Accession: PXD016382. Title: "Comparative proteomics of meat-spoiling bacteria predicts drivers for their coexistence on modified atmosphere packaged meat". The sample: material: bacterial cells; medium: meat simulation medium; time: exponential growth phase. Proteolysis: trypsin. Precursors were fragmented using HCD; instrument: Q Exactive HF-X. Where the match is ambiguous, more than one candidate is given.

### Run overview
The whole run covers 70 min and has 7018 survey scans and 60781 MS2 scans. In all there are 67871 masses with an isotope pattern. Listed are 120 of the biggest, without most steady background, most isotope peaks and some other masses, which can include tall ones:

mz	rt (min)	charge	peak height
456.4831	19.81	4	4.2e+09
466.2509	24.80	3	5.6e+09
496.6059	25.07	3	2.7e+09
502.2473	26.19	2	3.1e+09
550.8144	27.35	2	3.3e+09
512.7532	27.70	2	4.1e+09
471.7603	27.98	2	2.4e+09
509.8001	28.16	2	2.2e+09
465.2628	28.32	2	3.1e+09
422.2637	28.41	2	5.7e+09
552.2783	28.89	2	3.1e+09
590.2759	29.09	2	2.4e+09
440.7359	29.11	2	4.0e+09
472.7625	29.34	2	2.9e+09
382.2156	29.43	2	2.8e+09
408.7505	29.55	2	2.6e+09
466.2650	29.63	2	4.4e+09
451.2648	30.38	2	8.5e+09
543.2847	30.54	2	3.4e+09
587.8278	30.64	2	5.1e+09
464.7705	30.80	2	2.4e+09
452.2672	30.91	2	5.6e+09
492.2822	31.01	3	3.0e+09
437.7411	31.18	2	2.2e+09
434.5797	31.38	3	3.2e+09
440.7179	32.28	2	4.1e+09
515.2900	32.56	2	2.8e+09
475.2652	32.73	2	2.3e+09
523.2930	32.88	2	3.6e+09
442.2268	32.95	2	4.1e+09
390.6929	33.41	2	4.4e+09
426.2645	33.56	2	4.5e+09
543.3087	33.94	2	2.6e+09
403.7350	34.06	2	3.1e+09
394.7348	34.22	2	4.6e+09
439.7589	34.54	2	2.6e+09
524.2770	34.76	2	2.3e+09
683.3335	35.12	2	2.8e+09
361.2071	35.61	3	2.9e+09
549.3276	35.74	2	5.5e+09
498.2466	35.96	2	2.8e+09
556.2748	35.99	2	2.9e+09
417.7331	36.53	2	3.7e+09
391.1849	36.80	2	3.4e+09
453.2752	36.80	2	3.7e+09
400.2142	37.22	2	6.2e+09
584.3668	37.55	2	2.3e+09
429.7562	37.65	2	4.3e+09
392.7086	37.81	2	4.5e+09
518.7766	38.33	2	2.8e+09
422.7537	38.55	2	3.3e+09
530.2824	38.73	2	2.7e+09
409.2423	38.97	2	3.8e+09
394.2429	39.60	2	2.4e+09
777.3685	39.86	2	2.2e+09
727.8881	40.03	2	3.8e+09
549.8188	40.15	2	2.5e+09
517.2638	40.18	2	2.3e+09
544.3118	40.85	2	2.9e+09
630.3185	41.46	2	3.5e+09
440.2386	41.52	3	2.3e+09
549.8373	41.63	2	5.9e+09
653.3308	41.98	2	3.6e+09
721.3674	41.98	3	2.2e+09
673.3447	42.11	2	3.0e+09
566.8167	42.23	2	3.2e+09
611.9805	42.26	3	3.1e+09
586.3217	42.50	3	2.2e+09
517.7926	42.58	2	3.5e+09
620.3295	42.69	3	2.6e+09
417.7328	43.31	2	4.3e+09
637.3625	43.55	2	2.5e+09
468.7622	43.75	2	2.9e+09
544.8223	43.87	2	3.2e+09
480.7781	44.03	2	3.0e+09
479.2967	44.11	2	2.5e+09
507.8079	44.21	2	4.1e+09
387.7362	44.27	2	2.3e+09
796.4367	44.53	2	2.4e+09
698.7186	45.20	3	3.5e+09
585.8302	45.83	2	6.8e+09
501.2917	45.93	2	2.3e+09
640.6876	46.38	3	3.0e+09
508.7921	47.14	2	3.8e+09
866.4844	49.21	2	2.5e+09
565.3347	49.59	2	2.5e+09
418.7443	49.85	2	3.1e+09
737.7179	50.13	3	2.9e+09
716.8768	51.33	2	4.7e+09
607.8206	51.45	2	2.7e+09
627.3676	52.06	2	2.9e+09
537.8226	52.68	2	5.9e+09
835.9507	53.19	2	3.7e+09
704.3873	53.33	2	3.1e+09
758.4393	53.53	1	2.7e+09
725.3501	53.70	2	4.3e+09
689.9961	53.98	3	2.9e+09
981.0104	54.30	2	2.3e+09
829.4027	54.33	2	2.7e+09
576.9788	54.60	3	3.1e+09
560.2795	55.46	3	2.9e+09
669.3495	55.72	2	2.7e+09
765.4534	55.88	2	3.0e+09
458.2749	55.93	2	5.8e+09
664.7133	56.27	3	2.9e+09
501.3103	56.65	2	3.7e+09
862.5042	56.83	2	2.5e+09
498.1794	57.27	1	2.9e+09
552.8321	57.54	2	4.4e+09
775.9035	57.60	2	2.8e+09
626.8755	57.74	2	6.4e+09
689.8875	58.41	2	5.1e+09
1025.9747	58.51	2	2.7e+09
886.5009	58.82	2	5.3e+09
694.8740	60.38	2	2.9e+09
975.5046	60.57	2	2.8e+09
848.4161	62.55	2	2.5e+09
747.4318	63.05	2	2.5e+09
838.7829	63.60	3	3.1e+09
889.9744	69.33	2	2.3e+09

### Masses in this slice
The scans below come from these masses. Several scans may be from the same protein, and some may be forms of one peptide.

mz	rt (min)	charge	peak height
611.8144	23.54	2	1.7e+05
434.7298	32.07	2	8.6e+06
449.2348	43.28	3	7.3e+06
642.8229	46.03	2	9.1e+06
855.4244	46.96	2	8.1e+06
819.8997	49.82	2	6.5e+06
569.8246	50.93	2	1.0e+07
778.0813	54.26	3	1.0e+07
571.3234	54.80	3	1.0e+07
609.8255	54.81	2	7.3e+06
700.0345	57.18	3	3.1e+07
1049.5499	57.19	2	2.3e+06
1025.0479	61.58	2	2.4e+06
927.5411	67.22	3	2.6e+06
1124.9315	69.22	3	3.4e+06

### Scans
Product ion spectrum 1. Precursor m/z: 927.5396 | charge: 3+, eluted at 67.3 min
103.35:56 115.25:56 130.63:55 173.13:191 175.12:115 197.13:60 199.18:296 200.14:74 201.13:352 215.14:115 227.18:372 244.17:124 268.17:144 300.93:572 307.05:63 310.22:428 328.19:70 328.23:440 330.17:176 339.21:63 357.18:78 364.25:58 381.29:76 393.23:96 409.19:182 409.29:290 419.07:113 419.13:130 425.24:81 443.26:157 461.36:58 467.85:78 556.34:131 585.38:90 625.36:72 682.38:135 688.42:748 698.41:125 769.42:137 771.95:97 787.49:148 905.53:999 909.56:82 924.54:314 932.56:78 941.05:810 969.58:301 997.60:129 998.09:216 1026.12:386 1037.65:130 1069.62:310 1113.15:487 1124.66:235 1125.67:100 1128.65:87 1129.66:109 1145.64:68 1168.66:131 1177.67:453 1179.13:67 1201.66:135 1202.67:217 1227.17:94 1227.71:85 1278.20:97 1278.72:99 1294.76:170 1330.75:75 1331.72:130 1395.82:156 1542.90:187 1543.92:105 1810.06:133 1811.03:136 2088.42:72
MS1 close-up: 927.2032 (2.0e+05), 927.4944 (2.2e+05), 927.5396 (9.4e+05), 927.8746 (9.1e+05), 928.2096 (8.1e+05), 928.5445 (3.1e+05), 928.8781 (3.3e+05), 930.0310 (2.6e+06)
Candidate peptides:
1. ILTVESSGIAPAVFTGLSLHVPVVFAR	0.99
From: Xanthine phosphoribosyltransferase (xpt, A0AB35FZD8)
Matched peaks: 173.13 -> int(TV-CO); 175.12 -> y1+; 197.13 -> int(VP); 199.18 -> a2+; 201.13 -> int(TV); 215.14 -> int(LT); 227.18 -> b2+; 268.17 -> int(PAV); 310.22 -> b3-H2O+; 328.23 -> b3+; 330.17 -> int(TVE); 339.21 -> int(GIAP); 393.23 -> y3+; 409.29 -> b4-H2O+; 443.26 -> int(LTVE); 556.34 -> b5+; 625.36 -> b6-H2O+; 688.42 -> y6+; 698.41 -> y13++; 769.42 -> b8-H2O+; 771.95 -> y14++; 787.49 -> y7+; 905.53 -> y17++; 924.54 -> y8+; 941.05 -> y18++; 997.60 -> y19++; 998.09 -> y19++ isotope; 1026.12 -> y20++; 1069.62 -> y21++; 1113.15 -> y22++; 1124.66 -> y10+; 1168.66 -> y23-H2O++; 1177.67 -> y23++; 1294.76 -> y12+; 1395.82 -> y13+; 1542.90 -> y14+; 1810.06 -> y17+

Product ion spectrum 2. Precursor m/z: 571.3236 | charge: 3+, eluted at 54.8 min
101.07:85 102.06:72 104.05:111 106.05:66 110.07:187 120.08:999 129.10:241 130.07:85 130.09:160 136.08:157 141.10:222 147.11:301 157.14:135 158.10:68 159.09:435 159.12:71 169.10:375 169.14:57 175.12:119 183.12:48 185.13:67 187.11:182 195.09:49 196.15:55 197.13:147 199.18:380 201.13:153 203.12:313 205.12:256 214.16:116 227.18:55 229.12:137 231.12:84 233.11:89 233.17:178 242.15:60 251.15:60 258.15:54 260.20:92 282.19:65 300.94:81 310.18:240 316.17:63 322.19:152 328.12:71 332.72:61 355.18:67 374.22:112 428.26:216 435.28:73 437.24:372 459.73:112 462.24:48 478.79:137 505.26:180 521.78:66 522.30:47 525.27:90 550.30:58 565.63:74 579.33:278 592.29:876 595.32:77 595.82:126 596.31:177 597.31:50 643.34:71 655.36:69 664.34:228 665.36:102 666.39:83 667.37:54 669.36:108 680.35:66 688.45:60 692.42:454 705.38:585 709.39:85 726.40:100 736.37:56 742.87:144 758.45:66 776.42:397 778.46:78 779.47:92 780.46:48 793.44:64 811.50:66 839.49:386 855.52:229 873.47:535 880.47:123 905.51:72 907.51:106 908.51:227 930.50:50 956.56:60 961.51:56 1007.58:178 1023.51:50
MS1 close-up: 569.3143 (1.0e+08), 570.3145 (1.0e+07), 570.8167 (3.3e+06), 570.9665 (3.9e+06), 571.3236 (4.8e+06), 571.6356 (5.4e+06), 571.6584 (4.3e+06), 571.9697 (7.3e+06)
Candidate peptides:
1. IAHLSGIFPAISMQAR	0.99
From: Sugar kinase (KII88_07145, A0AB35G152)
Matched peaks: 101.07 -> imm(Q); 104.05 -> imm(M); 110.07 -> imm(H); 120.08 -> imm(F); 141.10 -> int(PA-CO); 157.14 -> a2+; 169.10 -> int(PA); 175.12 -> y1+; 183.12 -> int(LS-H2O); 185.13 -> b2+; 201.13 -> int(LS); 251.15 -> int(HL); 258.15 -> int(LSG); 282.19 -> int(PAI); 316.17 -> int(FPA); 322.19 -> b3+; 374.22 -> y3+; 435.28 -> b4+; 437.24 -> y8++; 505.26 -> y4+; 579.33 -> b6+; 592.29 -> y5+; 692.42 -> b7+; 705.38 -> y6+; 776.42 -> y7+; 811.50 -> a8+; 839.49 -> b8+; 873.47 -> y8+; 1007.58 -> b10+

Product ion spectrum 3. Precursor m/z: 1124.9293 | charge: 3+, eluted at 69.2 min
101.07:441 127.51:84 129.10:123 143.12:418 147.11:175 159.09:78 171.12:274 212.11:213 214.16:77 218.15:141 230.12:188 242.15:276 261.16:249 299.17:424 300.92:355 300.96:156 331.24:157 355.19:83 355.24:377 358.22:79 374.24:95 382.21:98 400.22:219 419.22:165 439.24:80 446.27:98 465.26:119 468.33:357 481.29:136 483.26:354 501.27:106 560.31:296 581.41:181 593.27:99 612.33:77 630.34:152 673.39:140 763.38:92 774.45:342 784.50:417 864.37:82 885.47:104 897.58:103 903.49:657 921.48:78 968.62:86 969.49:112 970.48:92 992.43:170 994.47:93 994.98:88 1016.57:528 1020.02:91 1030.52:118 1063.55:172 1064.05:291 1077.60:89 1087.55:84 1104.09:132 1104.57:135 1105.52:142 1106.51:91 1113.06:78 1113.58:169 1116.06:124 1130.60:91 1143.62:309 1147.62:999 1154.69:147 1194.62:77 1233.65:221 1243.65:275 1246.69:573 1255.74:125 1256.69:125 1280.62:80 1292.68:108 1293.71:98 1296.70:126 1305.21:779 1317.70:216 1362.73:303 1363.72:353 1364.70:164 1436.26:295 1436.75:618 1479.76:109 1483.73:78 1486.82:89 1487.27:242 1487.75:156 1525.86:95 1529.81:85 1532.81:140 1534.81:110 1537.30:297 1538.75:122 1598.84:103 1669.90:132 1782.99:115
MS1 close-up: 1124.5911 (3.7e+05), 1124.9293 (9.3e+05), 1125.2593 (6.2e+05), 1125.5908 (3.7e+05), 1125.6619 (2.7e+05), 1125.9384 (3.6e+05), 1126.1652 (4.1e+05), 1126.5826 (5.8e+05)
Candidate peptides:
1. GIQTTFDPNLRPALWESQAVMIETINDLAK with an M+1 precursor	0.99
From: Sugar kinase (KII88_07145, A0AB35G152)
Matched peaks: 101.07 -> imm(Q); 129.10 -> y1-H2O+; 143.12 -> a2+; 147.11 -> y1+; 159.09 -> imm(W); 171.12 -> b2+; 212.11 -> int(PN); 214.16 -> int(IQ-CO); 218.15 -> y2+; 230.12 -> int(QT); 242.15 -> int(IQ); 299.17 -> b3+; 331.24 -> y3+; 382.21 -> b4-H2O+; 400.22 -> b4+; 446.27 -> y4+; 481.29 -> int(PNLR); 483.26 -> b5-H2O+; 501.27 -> b5+; 560.31 -> y5+; 630.34 -> b6-H2O+; 673.39 -> y6+; 774.45 -> y7+; 885.47 -> y8-H2O+; 903.49 -> y8+; 1016.57 -> y9+; 1063.55 -> b19++; 1064.05 -> b19++ isotope; 1087.55 -> b10+; 1104.09 -> b20-H2O++; 1104.57 -> b20-NH3++; 1130.60 -> y10-NH3+; 1147.62 -> y10+; 1243.65 -> b11+; 1246.69 -> y11+; 1256.69 -> y22++; 1296.70 -> y23-NH3++; 1305.21 -> y23++; 1362.73 -> y24++; 1436.26 -> y25++; 1436.75 -> y25++ isotope; 1532.81 -> y14+; 1537.30 -> y27++

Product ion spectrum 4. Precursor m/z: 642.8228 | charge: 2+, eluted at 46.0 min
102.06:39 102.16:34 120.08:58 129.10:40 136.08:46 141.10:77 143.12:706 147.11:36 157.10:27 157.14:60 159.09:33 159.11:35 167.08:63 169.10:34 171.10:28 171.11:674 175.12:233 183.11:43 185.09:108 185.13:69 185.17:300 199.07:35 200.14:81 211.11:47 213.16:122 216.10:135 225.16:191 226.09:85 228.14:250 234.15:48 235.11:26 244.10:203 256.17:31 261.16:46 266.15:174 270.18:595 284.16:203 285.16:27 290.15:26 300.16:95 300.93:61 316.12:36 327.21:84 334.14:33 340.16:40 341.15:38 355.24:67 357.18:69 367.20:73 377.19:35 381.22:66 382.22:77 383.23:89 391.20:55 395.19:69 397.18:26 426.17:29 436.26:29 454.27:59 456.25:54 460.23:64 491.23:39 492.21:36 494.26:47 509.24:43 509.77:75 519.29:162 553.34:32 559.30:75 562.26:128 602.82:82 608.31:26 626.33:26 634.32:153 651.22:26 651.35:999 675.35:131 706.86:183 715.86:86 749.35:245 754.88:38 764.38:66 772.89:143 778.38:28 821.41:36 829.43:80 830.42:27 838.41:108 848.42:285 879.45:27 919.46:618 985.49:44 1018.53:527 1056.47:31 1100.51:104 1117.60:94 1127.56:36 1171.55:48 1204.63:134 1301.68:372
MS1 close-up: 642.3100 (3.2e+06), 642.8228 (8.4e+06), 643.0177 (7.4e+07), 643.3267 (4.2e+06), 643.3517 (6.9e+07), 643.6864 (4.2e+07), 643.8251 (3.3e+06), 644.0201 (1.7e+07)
Candidate peptides:
1. IADFYLANSDR	0.90
From: Sugar kinase (KII88_07145, A0AB35G152)
Matched peaks: 120.08 -> imm(F); 136.08 -> imm(Y); 157.14 -> a2+; 175.12 -> y1+; 185.13 -> b2+; 290.15 -> y2+; 300.16 -> b3+; 377.19 -> y3+; 491.23 -> y4+; 562.26 -> y5+; 675.35 -> y6+; 838.41 -> y7+; 985.49 -> y8+; 1100.51 -> y9+; 1171.55 -> y10+
Likely also present: GIVLNEPSVVAVDDKTDR, charge 3, m/z 643.02; its peaks: 171.11 -> b2+; 270.18 -> b3+; 391.20 -> y3+; 519.29 -> y4+; 634.32 -> y5+; 749.35 -> y6+; 848.42 -> y7+; 919.46 -> y8+; 1018.53 -> y9+; 1117.60 -> y10+; 1204.63 -> y11+; 1301.68 -> y12+

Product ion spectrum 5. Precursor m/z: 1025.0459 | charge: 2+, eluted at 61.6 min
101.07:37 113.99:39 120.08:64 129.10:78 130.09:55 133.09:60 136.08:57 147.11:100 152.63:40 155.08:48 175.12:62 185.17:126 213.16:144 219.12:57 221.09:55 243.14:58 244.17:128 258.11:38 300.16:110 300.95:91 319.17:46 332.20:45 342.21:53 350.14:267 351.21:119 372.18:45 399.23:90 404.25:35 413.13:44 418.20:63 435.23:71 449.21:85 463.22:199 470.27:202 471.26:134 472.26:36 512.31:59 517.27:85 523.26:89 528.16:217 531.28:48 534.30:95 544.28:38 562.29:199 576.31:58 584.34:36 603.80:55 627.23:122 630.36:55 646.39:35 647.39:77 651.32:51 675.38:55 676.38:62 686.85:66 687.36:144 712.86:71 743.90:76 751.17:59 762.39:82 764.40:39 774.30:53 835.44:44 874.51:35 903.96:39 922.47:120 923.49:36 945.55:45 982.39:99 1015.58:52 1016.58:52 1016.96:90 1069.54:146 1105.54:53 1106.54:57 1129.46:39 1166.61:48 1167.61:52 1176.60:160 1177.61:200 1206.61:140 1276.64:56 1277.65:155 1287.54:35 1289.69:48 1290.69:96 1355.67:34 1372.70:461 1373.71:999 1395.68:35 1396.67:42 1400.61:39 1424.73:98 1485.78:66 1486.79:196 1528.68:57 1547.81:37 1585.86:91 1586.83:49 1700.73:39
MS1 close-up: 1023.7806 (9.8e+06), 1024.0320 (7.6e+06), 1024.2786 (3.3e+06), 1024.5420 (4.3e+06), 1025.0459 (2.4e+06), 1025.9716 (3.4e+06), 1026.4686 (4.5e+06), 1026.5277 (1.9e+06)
Candidate peptides:
1. YGEIVLPGINEGEILMGSR with an M+2 precursor	0.99
From: Sugar kinase (KII88_07145, A0AB35G152)
Matched peaks: 136.08 -> imm(Y); 175.12 -> y1+; 221.09 -> b2+; 319.17 -> y3+; 350.14 -> b3+; 435.23 -> a4+; 463.22 -> b4+; 534.30 -> a5+; 544.28 -> b5-H2O+; 562.29 -> b5+; 675.38 -> b6+; 676.38 -> y6+; 686.85 -> y13++; 687.36 -> y13++ isotope; 1105.54 -> y10+; 1106.54 -> y10+ isotope; 1167.61 -> b11-H2O+; 1355.67 -> y13-NH3+; 1372.70 -> y13+; 1373.71 -> y13+ isotope; 1485.78 -> y14+; 1486.79 -> y14+ isotope

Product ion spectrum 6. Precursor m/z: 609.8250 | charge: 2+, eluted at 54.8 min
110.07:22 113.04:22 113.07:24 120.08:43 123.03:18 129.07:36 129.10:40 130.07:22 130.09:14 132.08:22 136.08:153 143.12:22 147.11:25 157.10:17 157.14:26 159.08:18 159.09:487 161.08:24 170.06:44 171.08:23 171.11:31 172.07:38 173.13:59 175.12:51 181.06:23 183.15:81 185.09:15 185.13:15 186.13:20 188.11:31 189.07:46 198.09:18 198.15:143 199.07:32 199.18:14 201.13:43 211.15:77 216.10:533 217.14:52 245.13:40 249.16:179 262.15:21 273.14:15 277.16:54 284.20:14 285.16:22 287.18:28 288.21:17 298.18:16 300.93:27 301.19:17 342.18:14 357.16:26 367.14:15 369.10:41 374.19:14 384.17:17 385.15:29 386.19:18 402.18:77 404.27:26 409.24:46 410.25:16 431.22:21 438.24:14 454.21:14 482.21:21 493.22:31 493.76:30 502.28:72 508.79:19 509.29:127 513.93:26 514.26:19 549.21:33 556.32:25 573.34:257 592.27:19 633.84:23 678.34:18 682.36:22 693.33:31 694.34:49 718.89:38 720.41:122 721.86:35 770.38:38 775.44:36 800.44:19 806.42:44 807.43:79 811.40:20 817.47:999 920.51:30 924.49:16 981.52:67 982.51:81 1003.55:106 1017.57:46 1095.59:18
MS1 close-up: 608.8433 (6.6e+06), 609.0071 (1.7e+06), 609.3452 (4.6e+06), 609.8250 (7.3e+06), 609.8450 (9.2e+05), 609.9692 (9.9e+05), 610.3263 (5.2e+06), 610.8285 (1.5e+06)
Candidate peptides: no peptide assigned

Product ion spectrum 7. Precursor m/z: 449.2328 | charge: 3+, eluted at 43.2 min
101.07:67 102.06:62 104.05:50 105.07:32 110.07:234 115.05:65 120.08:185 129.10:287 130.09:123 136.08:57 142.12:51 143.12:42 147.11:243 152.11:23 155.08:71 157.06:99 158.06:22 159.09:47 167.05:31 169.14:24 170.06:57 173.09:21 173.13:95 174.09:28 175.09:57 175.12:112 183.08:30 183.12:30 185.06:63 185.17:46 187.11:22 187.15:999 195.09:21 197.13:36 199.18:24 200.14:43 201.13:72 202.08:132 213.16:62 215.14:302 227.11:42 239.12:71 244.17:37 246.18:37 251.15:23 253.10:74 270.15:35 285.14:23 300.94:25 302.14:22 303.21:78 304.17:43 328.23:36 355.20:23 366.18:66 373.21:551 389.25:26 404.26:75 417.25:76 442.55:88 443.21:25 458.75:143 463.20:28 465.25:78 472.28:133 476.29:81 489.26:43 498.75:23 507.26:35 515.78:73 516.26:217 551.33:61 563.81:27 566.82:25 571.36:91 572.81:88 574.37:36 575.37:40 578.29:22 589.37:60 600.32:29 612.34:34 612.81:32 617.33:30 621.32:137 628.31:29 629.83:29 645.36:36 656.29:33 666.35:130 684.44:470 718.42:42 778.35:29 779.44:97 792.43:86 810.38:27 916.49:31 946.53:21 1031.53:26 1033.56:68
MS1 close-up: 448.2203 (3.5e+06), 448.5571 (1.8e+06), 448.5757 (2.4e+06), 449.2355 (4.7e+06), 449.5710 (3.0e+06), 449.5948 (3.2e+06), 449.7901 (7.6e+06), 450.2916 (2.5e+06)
Candidate peptides:
1. SNIDHIDFTGVK	0.90
From: Sugar kinase (KII88_07145, A0AB35G152)
Matched peaks: 110.07 -> imm(H); 120.08 -> imm(F); 129.10 -> y1-H2O+; 130.09 -> y1-NH3+; 147.11 -> y1+; 152.11 -> y3++; 174.09 -> a2+; 185.06 -> b2-NH3+; 202.08 -> b2+; 246.18 -> y2+; 303.21 -> y3+; 366.18 -> int(IDH); 404.26 -> y4+; 458.75 -> y8++; 507.26 -> y9-H2O++; 516.26 -> y9++; 551.33 -> y5+; 563.81 -> y10-H2O++; 572.81 -> y10++; 621.32 -> y11-NH3++; 629.83 -> y11++; 666.35 -> y6+; 778.35 -> b7-NH3+; 779.44 -> y7+; 916.49 -> y8+; 1031.53 -> y9+

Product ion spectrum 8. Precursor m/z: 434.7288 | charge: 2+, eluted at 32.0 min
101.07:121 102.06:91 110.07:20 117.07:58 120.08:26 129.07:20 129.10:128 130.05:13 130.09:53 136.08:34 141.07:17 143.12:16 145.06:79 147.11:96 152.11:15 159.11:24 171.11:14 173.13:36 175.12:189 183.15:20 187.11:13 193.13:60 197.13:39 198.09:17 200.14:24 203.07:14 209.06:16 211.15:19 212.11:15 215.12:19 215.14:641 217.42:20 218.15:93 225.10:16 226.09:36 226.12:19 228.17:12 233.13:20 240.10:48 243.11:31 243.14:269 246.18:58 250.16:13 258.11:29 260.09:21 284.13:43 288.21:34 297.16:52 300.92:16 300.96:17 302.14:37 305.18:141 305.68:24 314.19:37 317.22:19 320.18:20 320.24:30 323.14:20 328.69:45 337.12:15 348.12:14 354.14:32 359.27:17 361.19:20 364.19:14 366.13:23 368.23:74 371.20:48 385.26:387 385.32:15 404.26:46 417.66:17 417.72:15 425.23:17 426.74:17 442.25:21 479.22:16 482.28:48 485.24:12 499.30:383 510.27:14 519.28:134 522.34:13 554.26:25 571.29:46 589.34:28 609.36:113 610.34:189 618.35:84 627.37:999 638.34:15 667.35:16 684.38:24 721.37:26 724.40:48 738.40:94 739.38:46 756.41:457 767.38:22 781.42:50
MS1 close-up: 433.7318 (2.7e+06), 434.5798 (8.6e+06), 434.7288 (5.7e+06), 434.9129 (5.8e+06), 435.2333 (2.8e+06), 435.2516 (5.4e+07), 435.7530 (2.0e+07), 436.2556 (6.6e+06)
Candidate peptides:
1. SGDSYIVK	0.90
From: Sugar kinase (KII88_07145, A0AB35G152)
Matched peaks: 117.07 -> a2+; 129.10 -> y1-H2O+; 130.09 -> y1-NH3+; 136.08 -> imm(Y); 145.06 -> b2+; 147.11 -> y1+; 228.17 -> y2-H2O+; 246.18 -> y2+; 260.09 -> b3+; 359.27 -> y3+; 522.34 -> y4+; 724.40 -> y6+; 781.42 -> y7+
Likely also present: ANKQELVDSVAK, charge 3, m/z 434.58; its peaks: 218.15 -> y2+; 314.19 -> b3+; 317.22 -> y3+; 404.26 -> y4+; 442.25 -> b4+; 519.28 -> y5+; 571.29 -> b5+; 618.35 -> y6+; 684.38 -> b6+

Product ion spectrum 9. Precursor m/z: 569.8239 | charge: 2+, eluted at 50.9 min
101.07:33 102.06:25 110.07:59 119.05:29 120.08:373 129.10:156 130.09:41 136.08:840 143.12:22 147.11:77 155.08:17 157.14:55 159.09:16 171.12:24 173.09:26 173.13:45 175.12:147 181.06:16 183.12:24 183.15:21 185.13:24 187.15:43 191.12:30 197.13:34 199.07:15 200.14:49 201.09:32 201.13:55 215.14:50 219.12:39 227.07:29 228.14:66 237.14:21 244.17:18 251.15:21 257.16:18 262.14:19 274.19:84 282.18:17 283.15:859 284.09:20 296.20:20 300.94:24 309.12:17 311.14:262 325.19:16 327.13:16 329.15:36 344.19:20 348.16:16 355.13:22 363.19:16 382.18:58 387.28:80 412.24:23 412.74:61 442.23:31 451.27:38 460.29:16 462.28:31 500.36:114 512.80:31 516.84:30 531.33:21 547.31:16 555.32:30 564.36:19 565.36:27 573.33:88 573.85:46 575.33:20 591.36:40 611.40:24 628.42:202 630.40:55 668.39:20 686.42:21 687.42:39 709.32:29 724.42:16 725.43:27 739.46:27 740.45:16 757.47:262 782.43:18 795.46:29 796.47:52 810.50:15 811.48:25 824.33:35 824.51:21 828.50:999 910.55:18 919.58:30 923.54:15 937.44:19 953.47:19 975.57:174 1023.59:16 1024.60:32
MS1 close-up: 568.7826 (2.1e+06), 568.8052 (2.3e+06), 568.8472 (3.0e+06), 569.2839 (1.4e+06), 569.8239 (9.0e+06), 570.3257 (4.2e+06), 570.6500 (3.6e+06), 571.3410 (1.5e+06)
Candidate peptides:
1. YFAEQLIVR	0.99
From: Sugar kinase (KII88_07145, A0AB35G152)
Matched peaks: 101.07 -> imm(Q); 102.06 -> imm(E); 120.08 -> imm(F); 136.08 -> imm(Y); 173.09 -> int(AE-CO); 175.12 -> y1+; 191.12 -> int(FA-CO); 201.09 -> int(AE); 219.12 -> int(FA); 257.16 -> y2-NH3+; 274.19 -> y2+; 283.15 -> a2+; 311.14 -> b2+; 329.15 -> int(AEQ); 348.16 -> int(FAE); 382.18 -> b3+; 387.28 -> y3+; 442.23 -> int(AEQL); 500.36 -> y4+; 611.40 -> y5-NH3+; 628.42 -> y5+; 739.46 -> y6-H2O+; 757.47 -> y6+; 810.50 -> y7-H2O+; 811.48 -> y7-NH3+; 828.50 -> y7+; 975.57 -> y8+

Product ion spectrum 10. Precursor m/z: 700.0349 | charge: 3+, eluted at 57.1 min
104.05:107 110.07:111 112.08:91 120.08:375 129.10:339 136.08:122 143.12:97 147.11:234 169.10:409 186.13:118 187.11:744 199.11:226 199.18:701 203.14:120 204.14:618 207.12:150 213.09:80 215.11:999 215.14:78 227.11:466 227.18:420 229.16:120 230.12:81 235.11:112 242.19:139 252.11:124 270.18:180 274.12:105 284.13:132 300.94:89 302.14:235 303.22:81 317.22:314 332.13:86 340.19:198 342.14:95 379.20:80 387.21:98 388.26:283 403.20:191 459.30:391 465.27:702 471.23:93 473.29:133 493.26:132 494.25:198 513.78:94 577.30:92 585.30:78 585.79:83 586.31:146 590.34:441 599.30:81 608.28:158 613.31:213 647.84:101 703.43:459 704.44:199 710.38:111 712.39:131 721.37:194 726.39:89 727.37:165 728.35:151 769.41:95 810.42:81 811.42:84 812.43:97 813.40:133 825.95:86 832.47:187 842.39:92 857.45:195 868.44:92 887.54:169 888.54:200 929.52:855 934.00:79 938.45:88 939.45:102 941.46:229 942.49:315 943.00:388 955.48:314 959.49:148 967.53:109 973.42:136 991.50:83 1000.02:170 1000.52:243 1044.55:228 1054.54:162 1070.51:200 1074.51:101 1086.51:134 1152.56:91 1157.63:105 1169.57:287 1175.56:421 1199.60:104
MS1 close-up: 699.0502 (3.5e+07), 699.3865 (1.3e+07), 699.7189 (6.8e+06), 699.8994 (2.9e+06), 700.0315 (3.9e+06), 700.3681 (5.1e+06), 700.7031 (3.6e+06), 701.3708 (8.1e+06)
Candidate peptides:
1. VDSFLNHQIDPELMAAIGK	0.99
From: Xanthine phosphoribosyltransferase (xpt, A0AB35FZD8)
Matched peaks: 104.05 -> imm(M); 110.07 -> imm(H); 120.08 -> imm(F); 129.10 -> y1-H2O+; 147.11 -> y1+; 186.13 -> y2-H2O+; 187.11 -> a2+; 199.11 -> int(PE-CO); 204.14 -> y2+; 207.12 -> int(SF-CO); 213.09 -> int(DP); 215.11 -> b2+; 227.11 -> int(PE); 235.11 -> int(SF); 252.11 -> int(NH); 274.12 -> int(MAA); 284.13 -> b3-H2O+; 302.14 -> b3+; 317.22 -> y3+; 340.19 -> int(PEL); 342.14 -> int(DPE); 387.21 -> int(LMAA); 388.26 -> y4+; 459.30 -> y5+; 465.27 -> y9++; 471.23 -> b8++; 493.26 -> int(LNHQ); 494.25 -> int(HQID); 590.34 -> y6+; 613.31 -> int(PELMAA); 703.43 -> y7+; 813.40 -> b7+; 832.47 -> y8+; 929.52 -> y9+; 941.46 -> b8+; 991.50 -> y18-NH3++; 1000.02 -> y18++; 1000.52 -> y18++ isotope; 1044.55 -> y10+; 1054.54 -> b9+; 1157.63 -> y11+; 1169.57 -> b10+

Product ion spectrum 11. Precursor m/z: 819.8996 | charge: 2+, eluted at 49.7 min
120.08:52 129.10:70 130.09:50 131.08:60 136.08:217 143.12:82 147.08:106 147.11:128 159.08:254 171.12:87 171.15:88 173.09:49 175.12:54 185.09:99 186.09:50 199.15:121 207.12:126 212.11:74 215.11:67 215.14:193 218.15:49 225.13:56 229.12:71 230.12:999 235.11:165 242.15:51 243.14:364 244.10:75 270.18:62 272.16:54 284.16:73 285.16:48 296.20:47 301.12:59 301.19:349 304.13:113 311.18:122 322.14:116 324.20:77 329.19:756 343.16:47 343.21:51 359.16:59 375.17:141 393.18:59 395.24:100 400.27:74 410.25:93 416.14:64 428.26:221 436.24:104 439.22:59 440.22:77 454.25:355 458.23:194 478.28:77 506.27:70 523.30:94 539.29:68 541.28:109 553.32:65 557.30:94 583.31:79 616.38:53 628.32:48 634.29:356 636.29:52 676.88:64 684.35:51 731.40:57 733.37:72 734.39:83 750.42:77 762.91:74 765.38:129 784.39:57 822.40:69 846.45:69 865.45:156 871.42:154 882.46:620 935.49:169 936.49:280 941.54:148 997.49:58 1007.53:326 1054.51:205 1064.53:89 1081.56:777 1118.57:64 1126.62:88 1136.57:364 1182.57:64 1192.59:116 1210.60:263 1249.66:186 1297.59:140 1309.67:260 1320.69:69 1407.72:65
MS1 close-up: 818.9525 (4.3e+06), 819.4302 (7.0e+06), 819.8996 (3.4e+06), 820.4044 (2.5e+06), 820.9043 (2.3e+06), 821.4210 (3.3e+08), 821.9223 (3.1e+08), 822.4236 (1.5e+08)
Candidate peptides:
1. ELVDQGDPTTFNFR	0.99
From: Sugar kinase (KII88_07145, A0AB35G152)
Matched peaks: 120.08 -> imm(F); 175.12 -> y1+; 215.14 -> a2+; 225.13 -> b2-H2O+; 243.14 -> b2+; 324.20 -> b3-H2O+; 436.24 -> y3+; 439.22 -> b4-H2O+; 583.31 -> y4+; 684.35 -> y5+; 882.46 -> y7+; 997.49 -> y8+; 1054.51 -> y9+; 1182.57 -> y10+; 1297.59 -> y11+

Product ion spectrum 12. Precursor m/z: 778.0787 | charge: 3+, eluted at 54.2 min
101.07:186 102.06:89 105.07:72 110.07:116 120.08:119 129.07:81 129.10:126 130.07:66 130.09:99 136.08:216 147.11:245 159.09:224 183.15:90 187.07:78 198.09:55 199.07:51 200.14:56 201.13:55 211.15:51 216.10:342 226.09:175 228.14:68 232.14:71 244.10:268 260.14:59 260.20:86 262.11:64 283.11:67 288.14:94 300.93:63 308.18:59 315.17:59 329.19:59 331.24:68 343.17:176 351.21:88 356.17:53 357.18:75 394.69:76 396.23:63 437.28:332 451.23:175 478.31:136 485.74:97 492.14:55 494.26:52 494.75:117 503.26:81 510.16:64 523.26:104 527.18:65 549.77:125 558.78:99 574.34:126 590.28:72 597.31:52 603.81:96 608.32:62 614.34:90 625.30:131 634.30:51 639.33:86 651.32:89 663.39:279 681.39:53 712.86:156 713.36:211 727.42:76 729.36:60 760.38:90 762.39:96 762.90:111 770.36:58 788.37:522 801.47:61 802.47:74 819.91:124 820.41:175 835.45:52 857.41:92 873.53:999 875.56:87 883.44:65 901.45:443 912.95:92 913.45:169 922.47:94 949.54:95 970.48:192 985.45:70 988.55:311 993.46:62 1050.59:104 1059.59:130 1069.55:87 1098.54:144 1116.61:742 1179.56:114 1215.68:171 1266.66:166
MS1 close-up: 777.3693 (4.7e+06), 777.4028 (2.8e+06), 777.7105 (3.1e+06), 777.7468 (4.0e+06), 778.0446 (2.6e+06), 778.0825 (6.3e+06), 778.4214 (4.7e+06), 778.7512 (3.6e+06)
Candidate peptides:
1. LGHSTEYISQVGADPLGQFAIK with an M+1 precursor	0.99
From: Sugar kinase (KII88_07145, A0AB35G152)
Matched peaks: 101.07 -> imm(Q); 102.06 -> imm(E); 110.07 -> imm(H); 120.08 -> imm(F); 129.07 -> int(GA); 129.10 -> y1-H2O+; 130.09 -> y1-NH3+; 136.08 -> imm(Y); 147.11 -> y1+; 183.15 -> int(PL-CO); 187.07 -> int(AD); 198.09 -> int(SQ-H2O); 200.14 -> int(QV-CO); 201.13 -> int(IS); 211.15 -> int(PL); 216.10 -> int(SQ); 228.14 -> int(QV); 244.10 -> int(GAD); 260.20 -> y2+; 308.18 -> b3+; 315.17 -> int(SQV); 329.19 -> int(ISQ); 331.24 -> y3+; 343.17 -> int(VGAD); 394.69 -> b7++; 396.23 -> int(PLGQ); 451.23 -> b8++; 478.31 -> y4+; 485.74 -> b9-H2O++; 494.75 -> b9++; 549.77 -> b10-H2O++; 558.78 -> b10++; 597.31 -> a6+; 614.34 -> int(PLGQFA); 625.30 -> b6+; 663.39 -> y6+; 770.36 -> b7-H2O+; 788.37 -> b7+; 873.53 -> y8+; 883.44 -> b8-H2O+; 901.45 -> b8+; 970.48 -> b9-H2O+; 988.55 -> y9+; 1059.59 -> y10+; 1098.54 -> b10-H2O+; 1116.61 -> y11+; 1215.68 -> y12+

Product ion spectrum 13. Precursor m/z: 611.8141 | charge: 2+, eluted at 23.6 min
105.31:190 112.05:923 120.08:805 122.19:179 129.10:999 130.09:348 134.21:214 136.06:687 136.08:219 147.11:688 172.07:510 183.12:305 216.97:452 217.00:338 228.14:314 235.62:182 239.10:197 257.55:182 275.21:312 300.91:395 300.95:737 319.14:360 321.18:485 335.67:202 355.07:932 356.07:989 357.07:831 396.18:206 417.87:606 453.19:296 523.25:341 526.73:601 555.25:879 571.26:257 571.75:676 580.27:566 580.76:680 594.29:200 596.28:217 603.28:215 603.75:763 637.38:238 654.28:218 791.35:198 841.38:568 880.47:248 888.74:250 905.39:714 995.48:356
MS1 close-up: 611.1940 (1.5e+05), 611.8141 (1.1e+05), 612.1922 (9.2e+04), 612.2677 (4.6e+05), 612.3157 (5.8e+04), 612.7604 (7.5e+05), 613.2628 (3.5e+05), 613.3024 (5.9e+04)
Candidate peptides: unknown

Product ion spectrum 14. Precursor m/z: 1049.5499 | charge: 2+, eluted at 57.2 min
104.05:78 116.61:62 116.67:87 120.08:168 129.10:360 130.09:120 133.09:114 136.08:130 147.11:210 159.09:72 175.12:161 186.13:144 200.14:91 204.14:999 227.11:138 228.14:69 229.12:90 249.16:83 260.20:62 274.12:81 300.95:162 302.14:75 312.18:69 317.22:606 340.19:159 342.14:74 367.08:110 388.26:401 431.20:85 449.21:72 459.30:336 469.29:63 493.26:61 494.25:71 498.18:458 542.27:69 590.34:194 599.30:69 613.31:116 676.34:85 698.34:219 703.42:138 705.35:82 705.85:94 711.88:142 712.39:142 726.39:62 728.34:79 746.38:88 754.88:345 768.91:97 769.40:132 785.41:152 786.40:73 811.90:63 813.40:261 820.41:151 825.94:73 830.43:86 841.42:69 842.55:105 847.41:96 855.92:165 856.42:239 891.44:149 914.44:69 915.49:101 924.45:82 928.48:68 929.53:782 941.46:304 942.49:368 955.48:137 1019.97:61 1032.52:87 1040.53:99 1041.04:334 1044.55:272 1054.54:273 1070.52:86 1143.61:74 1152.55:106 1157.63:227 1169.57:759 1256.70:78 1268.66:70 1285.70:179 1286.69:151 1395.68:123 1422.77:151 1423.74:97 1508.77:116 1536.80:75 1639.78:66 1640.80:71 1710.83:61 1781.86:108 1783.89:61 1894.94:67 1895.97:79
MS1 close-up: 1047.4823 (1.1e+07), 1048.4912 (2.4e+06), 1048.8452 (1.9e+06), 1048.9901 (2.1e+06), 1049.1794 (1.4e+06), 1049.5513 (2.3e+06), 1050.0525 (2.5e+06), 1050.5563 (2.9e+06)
Same neutral mass as scan 10, at another charge and at about the same time. The peaks in common include scan 10's y3+, y4+, y5+, y6+, y7+, y9+, y10+ and y11+.
Candidate peptides:
1. VDSFLNHQIDPELMAAIGK	0.99
From: Xanthine phosphoribosyltransferase (xpt, A0AB35FZD8)
Matched peaks: 104.05 -> imm(M); 120.08 -> imm(F); 129.10 -> y1-H2O+; 130.09 -> y1-NH3+; 147.11 -> y1+; 186.13 -> y2-H2O+; 200.14 -> int(LN-CO); 204.14 -> y2+; 227.11 -> int(PE); 228.14 -> int(LN); 229.12 -> int(ID); 274.12 -> int(MAA); 302.14 -> b3+; 317.22 -> y3+; 340.19 -> int(PEL); 342.14 -> int(DPE); 388.26 -> y4+; 431.20 -> b4-H2O+; 449.21 -> b4+; 459.30 -> y5+; 493.26 -> int(LNHQ); 542.27 -> int(PELMA); 590.34 -> y6+; 613.31 -> int(PELMAA); 676.34 -> b6+; 698.34 -> b12++; 703.42 -> y7+; 711.88 -> y13++; 712.39 -> y13++ isotope; 746.38 -> b13-NH3++; 754.88 -> b13++; 768.91 -> y14++; 769.40 -> y14++ isotope; 811.90 -> b14-NH3++; 813.40 -> b7+; 820.41 -> b14++; 847.41 -> b15-NH3++; 855.92 -> b15++; 856.42 -> b15++ isotope; 891.44 -> b16++; 924.45 -> b8-NH3+; 929.53 -> y9+; 941.46 -> b8+; 942.49 -> y17++; 1040.53 -> parent-H2O++; 1041.04 -> parent-NH3++; 1044.55 -> y10+; 1054.54 -> b9+; 1152.55 -> b10-NH3+; 1157.63 -> y11+; 1169.57 -> b10+; 1268.66 -> y12-NH3+; 1285.70 -> y12+; 1395.68 -> b12+; 1422.77 -> y13+; 1508.77 -> b13+; 1536.80 -> y14+; 1639.78 -> b14+; 1710.83 -> b15+; 1781.86 -> b16+; 1894.94 -> b17+

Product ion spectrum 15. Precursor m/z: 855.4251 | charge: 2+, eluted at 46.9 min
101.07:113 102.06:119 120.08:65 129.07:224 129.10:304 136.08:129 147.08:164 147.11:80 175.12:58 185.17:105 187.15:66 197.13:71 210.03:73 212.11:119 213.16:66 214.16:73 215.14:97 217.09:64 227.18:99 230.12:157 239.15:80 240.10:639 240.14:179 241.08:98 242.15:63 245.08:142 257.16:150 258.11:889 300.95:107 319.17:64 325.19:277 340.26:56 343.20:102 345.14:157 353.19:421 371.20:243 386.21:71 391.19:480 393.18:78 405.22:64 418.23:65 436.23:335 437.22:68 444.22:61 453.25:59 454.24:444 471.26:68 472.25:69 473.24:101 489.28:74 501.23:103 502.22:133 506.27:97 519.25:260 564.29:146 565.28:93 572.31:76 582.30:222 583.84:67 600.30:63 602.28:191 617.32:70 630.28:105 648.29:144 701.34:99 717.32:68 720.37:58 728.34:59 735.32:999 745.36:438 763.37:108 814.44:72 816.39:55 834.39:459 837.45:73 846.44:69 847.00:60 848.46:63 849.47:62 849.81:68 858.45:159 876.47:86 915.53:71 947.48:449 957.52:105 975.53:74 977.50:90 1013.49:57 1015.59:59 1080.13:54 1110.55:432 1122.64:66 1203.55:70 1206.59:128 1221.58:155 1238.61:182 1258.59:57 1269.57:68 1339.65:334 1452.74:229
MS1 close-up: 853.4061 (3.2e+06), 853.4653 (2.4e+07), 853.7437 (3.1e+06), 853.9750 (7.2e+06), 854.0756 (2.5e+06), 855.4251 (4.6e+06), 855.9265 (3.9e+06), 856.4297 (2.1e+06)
Candidate peptides:
1. EQLTQYLVSEQKED	0.99
From: Sugar kinase (KII88_07145, A0AB35G152)
Matched peaks: 101.07 -> imm(Q); 102.06 -> a1+; 136.08 -> imm(Y); 185.17 -> int(LV-CO); 187.15 -> int(LT-CO); 197.13 -> int(LT-H2O); 213.16 -> int(LV); 214.16 -> int(QL-CO); 215.14 -> int(LT); 217.09 -> int(SE); 230.12 -> a2+; 240.10 -> b2-H2O+; 241.08 -> b2-NH3+; 242.15 -> int(QL); 245.08 -> y2-H2O+; 257.16 -> int(QK); 258.11 -> b2+; 343.20 -> a3+; 345.14 -> int(SEQ); 353.19 -> b3-H2O+; 371.20 -> b3+; 386.21 -> int(EQK); 391.19 -> y3+; 393.18 -> int(TQY); 405.22 -> int(QYL); 444.22 -> int(VSEQ); 454.24 -> b4-H2O+; 471.26 -> int(QLTQ); 472.25 -> b4+; 473.24 -> int(SEQK); 501.23 -> y4-H2O+; 502.22 -> y4-NH3+; 506.27 -> int(LTQY); 519.25 -> y4+; 572.31 -> a5+; 582.30 -> b5-H2O+; 600.30 -> b5+; 630.28 -> y5-H2O+; 648.29 -> y5+; 735.32 -> y6+; 745.36 -> b6-H2O+; 763.37 -> b6+; 834.39 -> y7+; 848.46 -> a7+; 858.45 -> b7-H2O+; 876.47 -> b7+; 947.48 -> y8+; 957.52 -> b8-H2O+; 975.53 -> b8+; 1110.55 -> y9+; 1221.58 -> y10-NH3+; 1238.61 -> y10+; 1339.65 -> y11+; 1452.74 -> y12+

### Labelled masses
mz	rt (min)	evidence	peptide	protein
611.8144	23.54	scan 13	unassigned	-
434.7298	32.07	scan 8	SGDSYIVK	Sugar kinase (A0AB35G152)
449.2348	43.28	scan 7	SNIDHIDFTGVK	Sugar kinase (A0AB35G152)
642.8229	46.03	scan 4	IADFYLANSDR	Sugar kinase (A0AB35G152)
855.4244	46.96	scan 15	EQLTQYLVSEQKED	Sugar kinase (A0AB35G152)
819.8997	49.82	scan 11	ELVDQGDPTTFNFR	Sugar kinase (A0AB35G152)
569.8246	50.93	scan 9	YFAEQLIVR	Sugar kinase (A0AB35G152)
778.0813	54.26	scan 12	LGHSTEYISQVGADPLGQFAIK with an M+1 precursor	Sugar kinase (A0AB35G152)
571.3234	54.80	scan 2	IAHLSGIFPAISMQAR	Sugar kinase (A0AB35G152)
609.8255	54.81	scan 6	unassigned	-
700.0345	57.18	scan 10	VDSFLNHQIDPELMAAIGK	xpt
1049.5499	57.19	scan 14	VDSFLNHQIDPELMAAIGK	xpt
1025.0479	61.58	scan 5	YGEIVLPGINEGEILMGSR with an M+2 precursor	Sugar kinase (A0AB35G152)
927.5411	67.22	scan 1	ILTVESSGIAPAVFTGLSLHVPVVFAR	xpt
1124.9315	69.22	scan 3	GIQTTFDPNLRPALWESQAVMIETINDLAK with an M+1 precursor	Sugar kinase (A0AB35G152)

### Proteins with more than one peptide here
- Scans 1, 10 and 14: 2 peptides of Xanthine phosphoribosyltransferase (xpt, A0AB35FZD8). These scans cover residues 22-40 and 54-80 of its 190 residues.
- Scans 2, 3, 4, 5, 7, 8, 9, 11, 12 and 15: 10 peptides of Sugar kinase (KII88_07145, A0AB35G152). These scans cover residues 47-68, 94-107, 118-145, 150-207, 212-222, 241-248 and 307-320 of its 320 residues.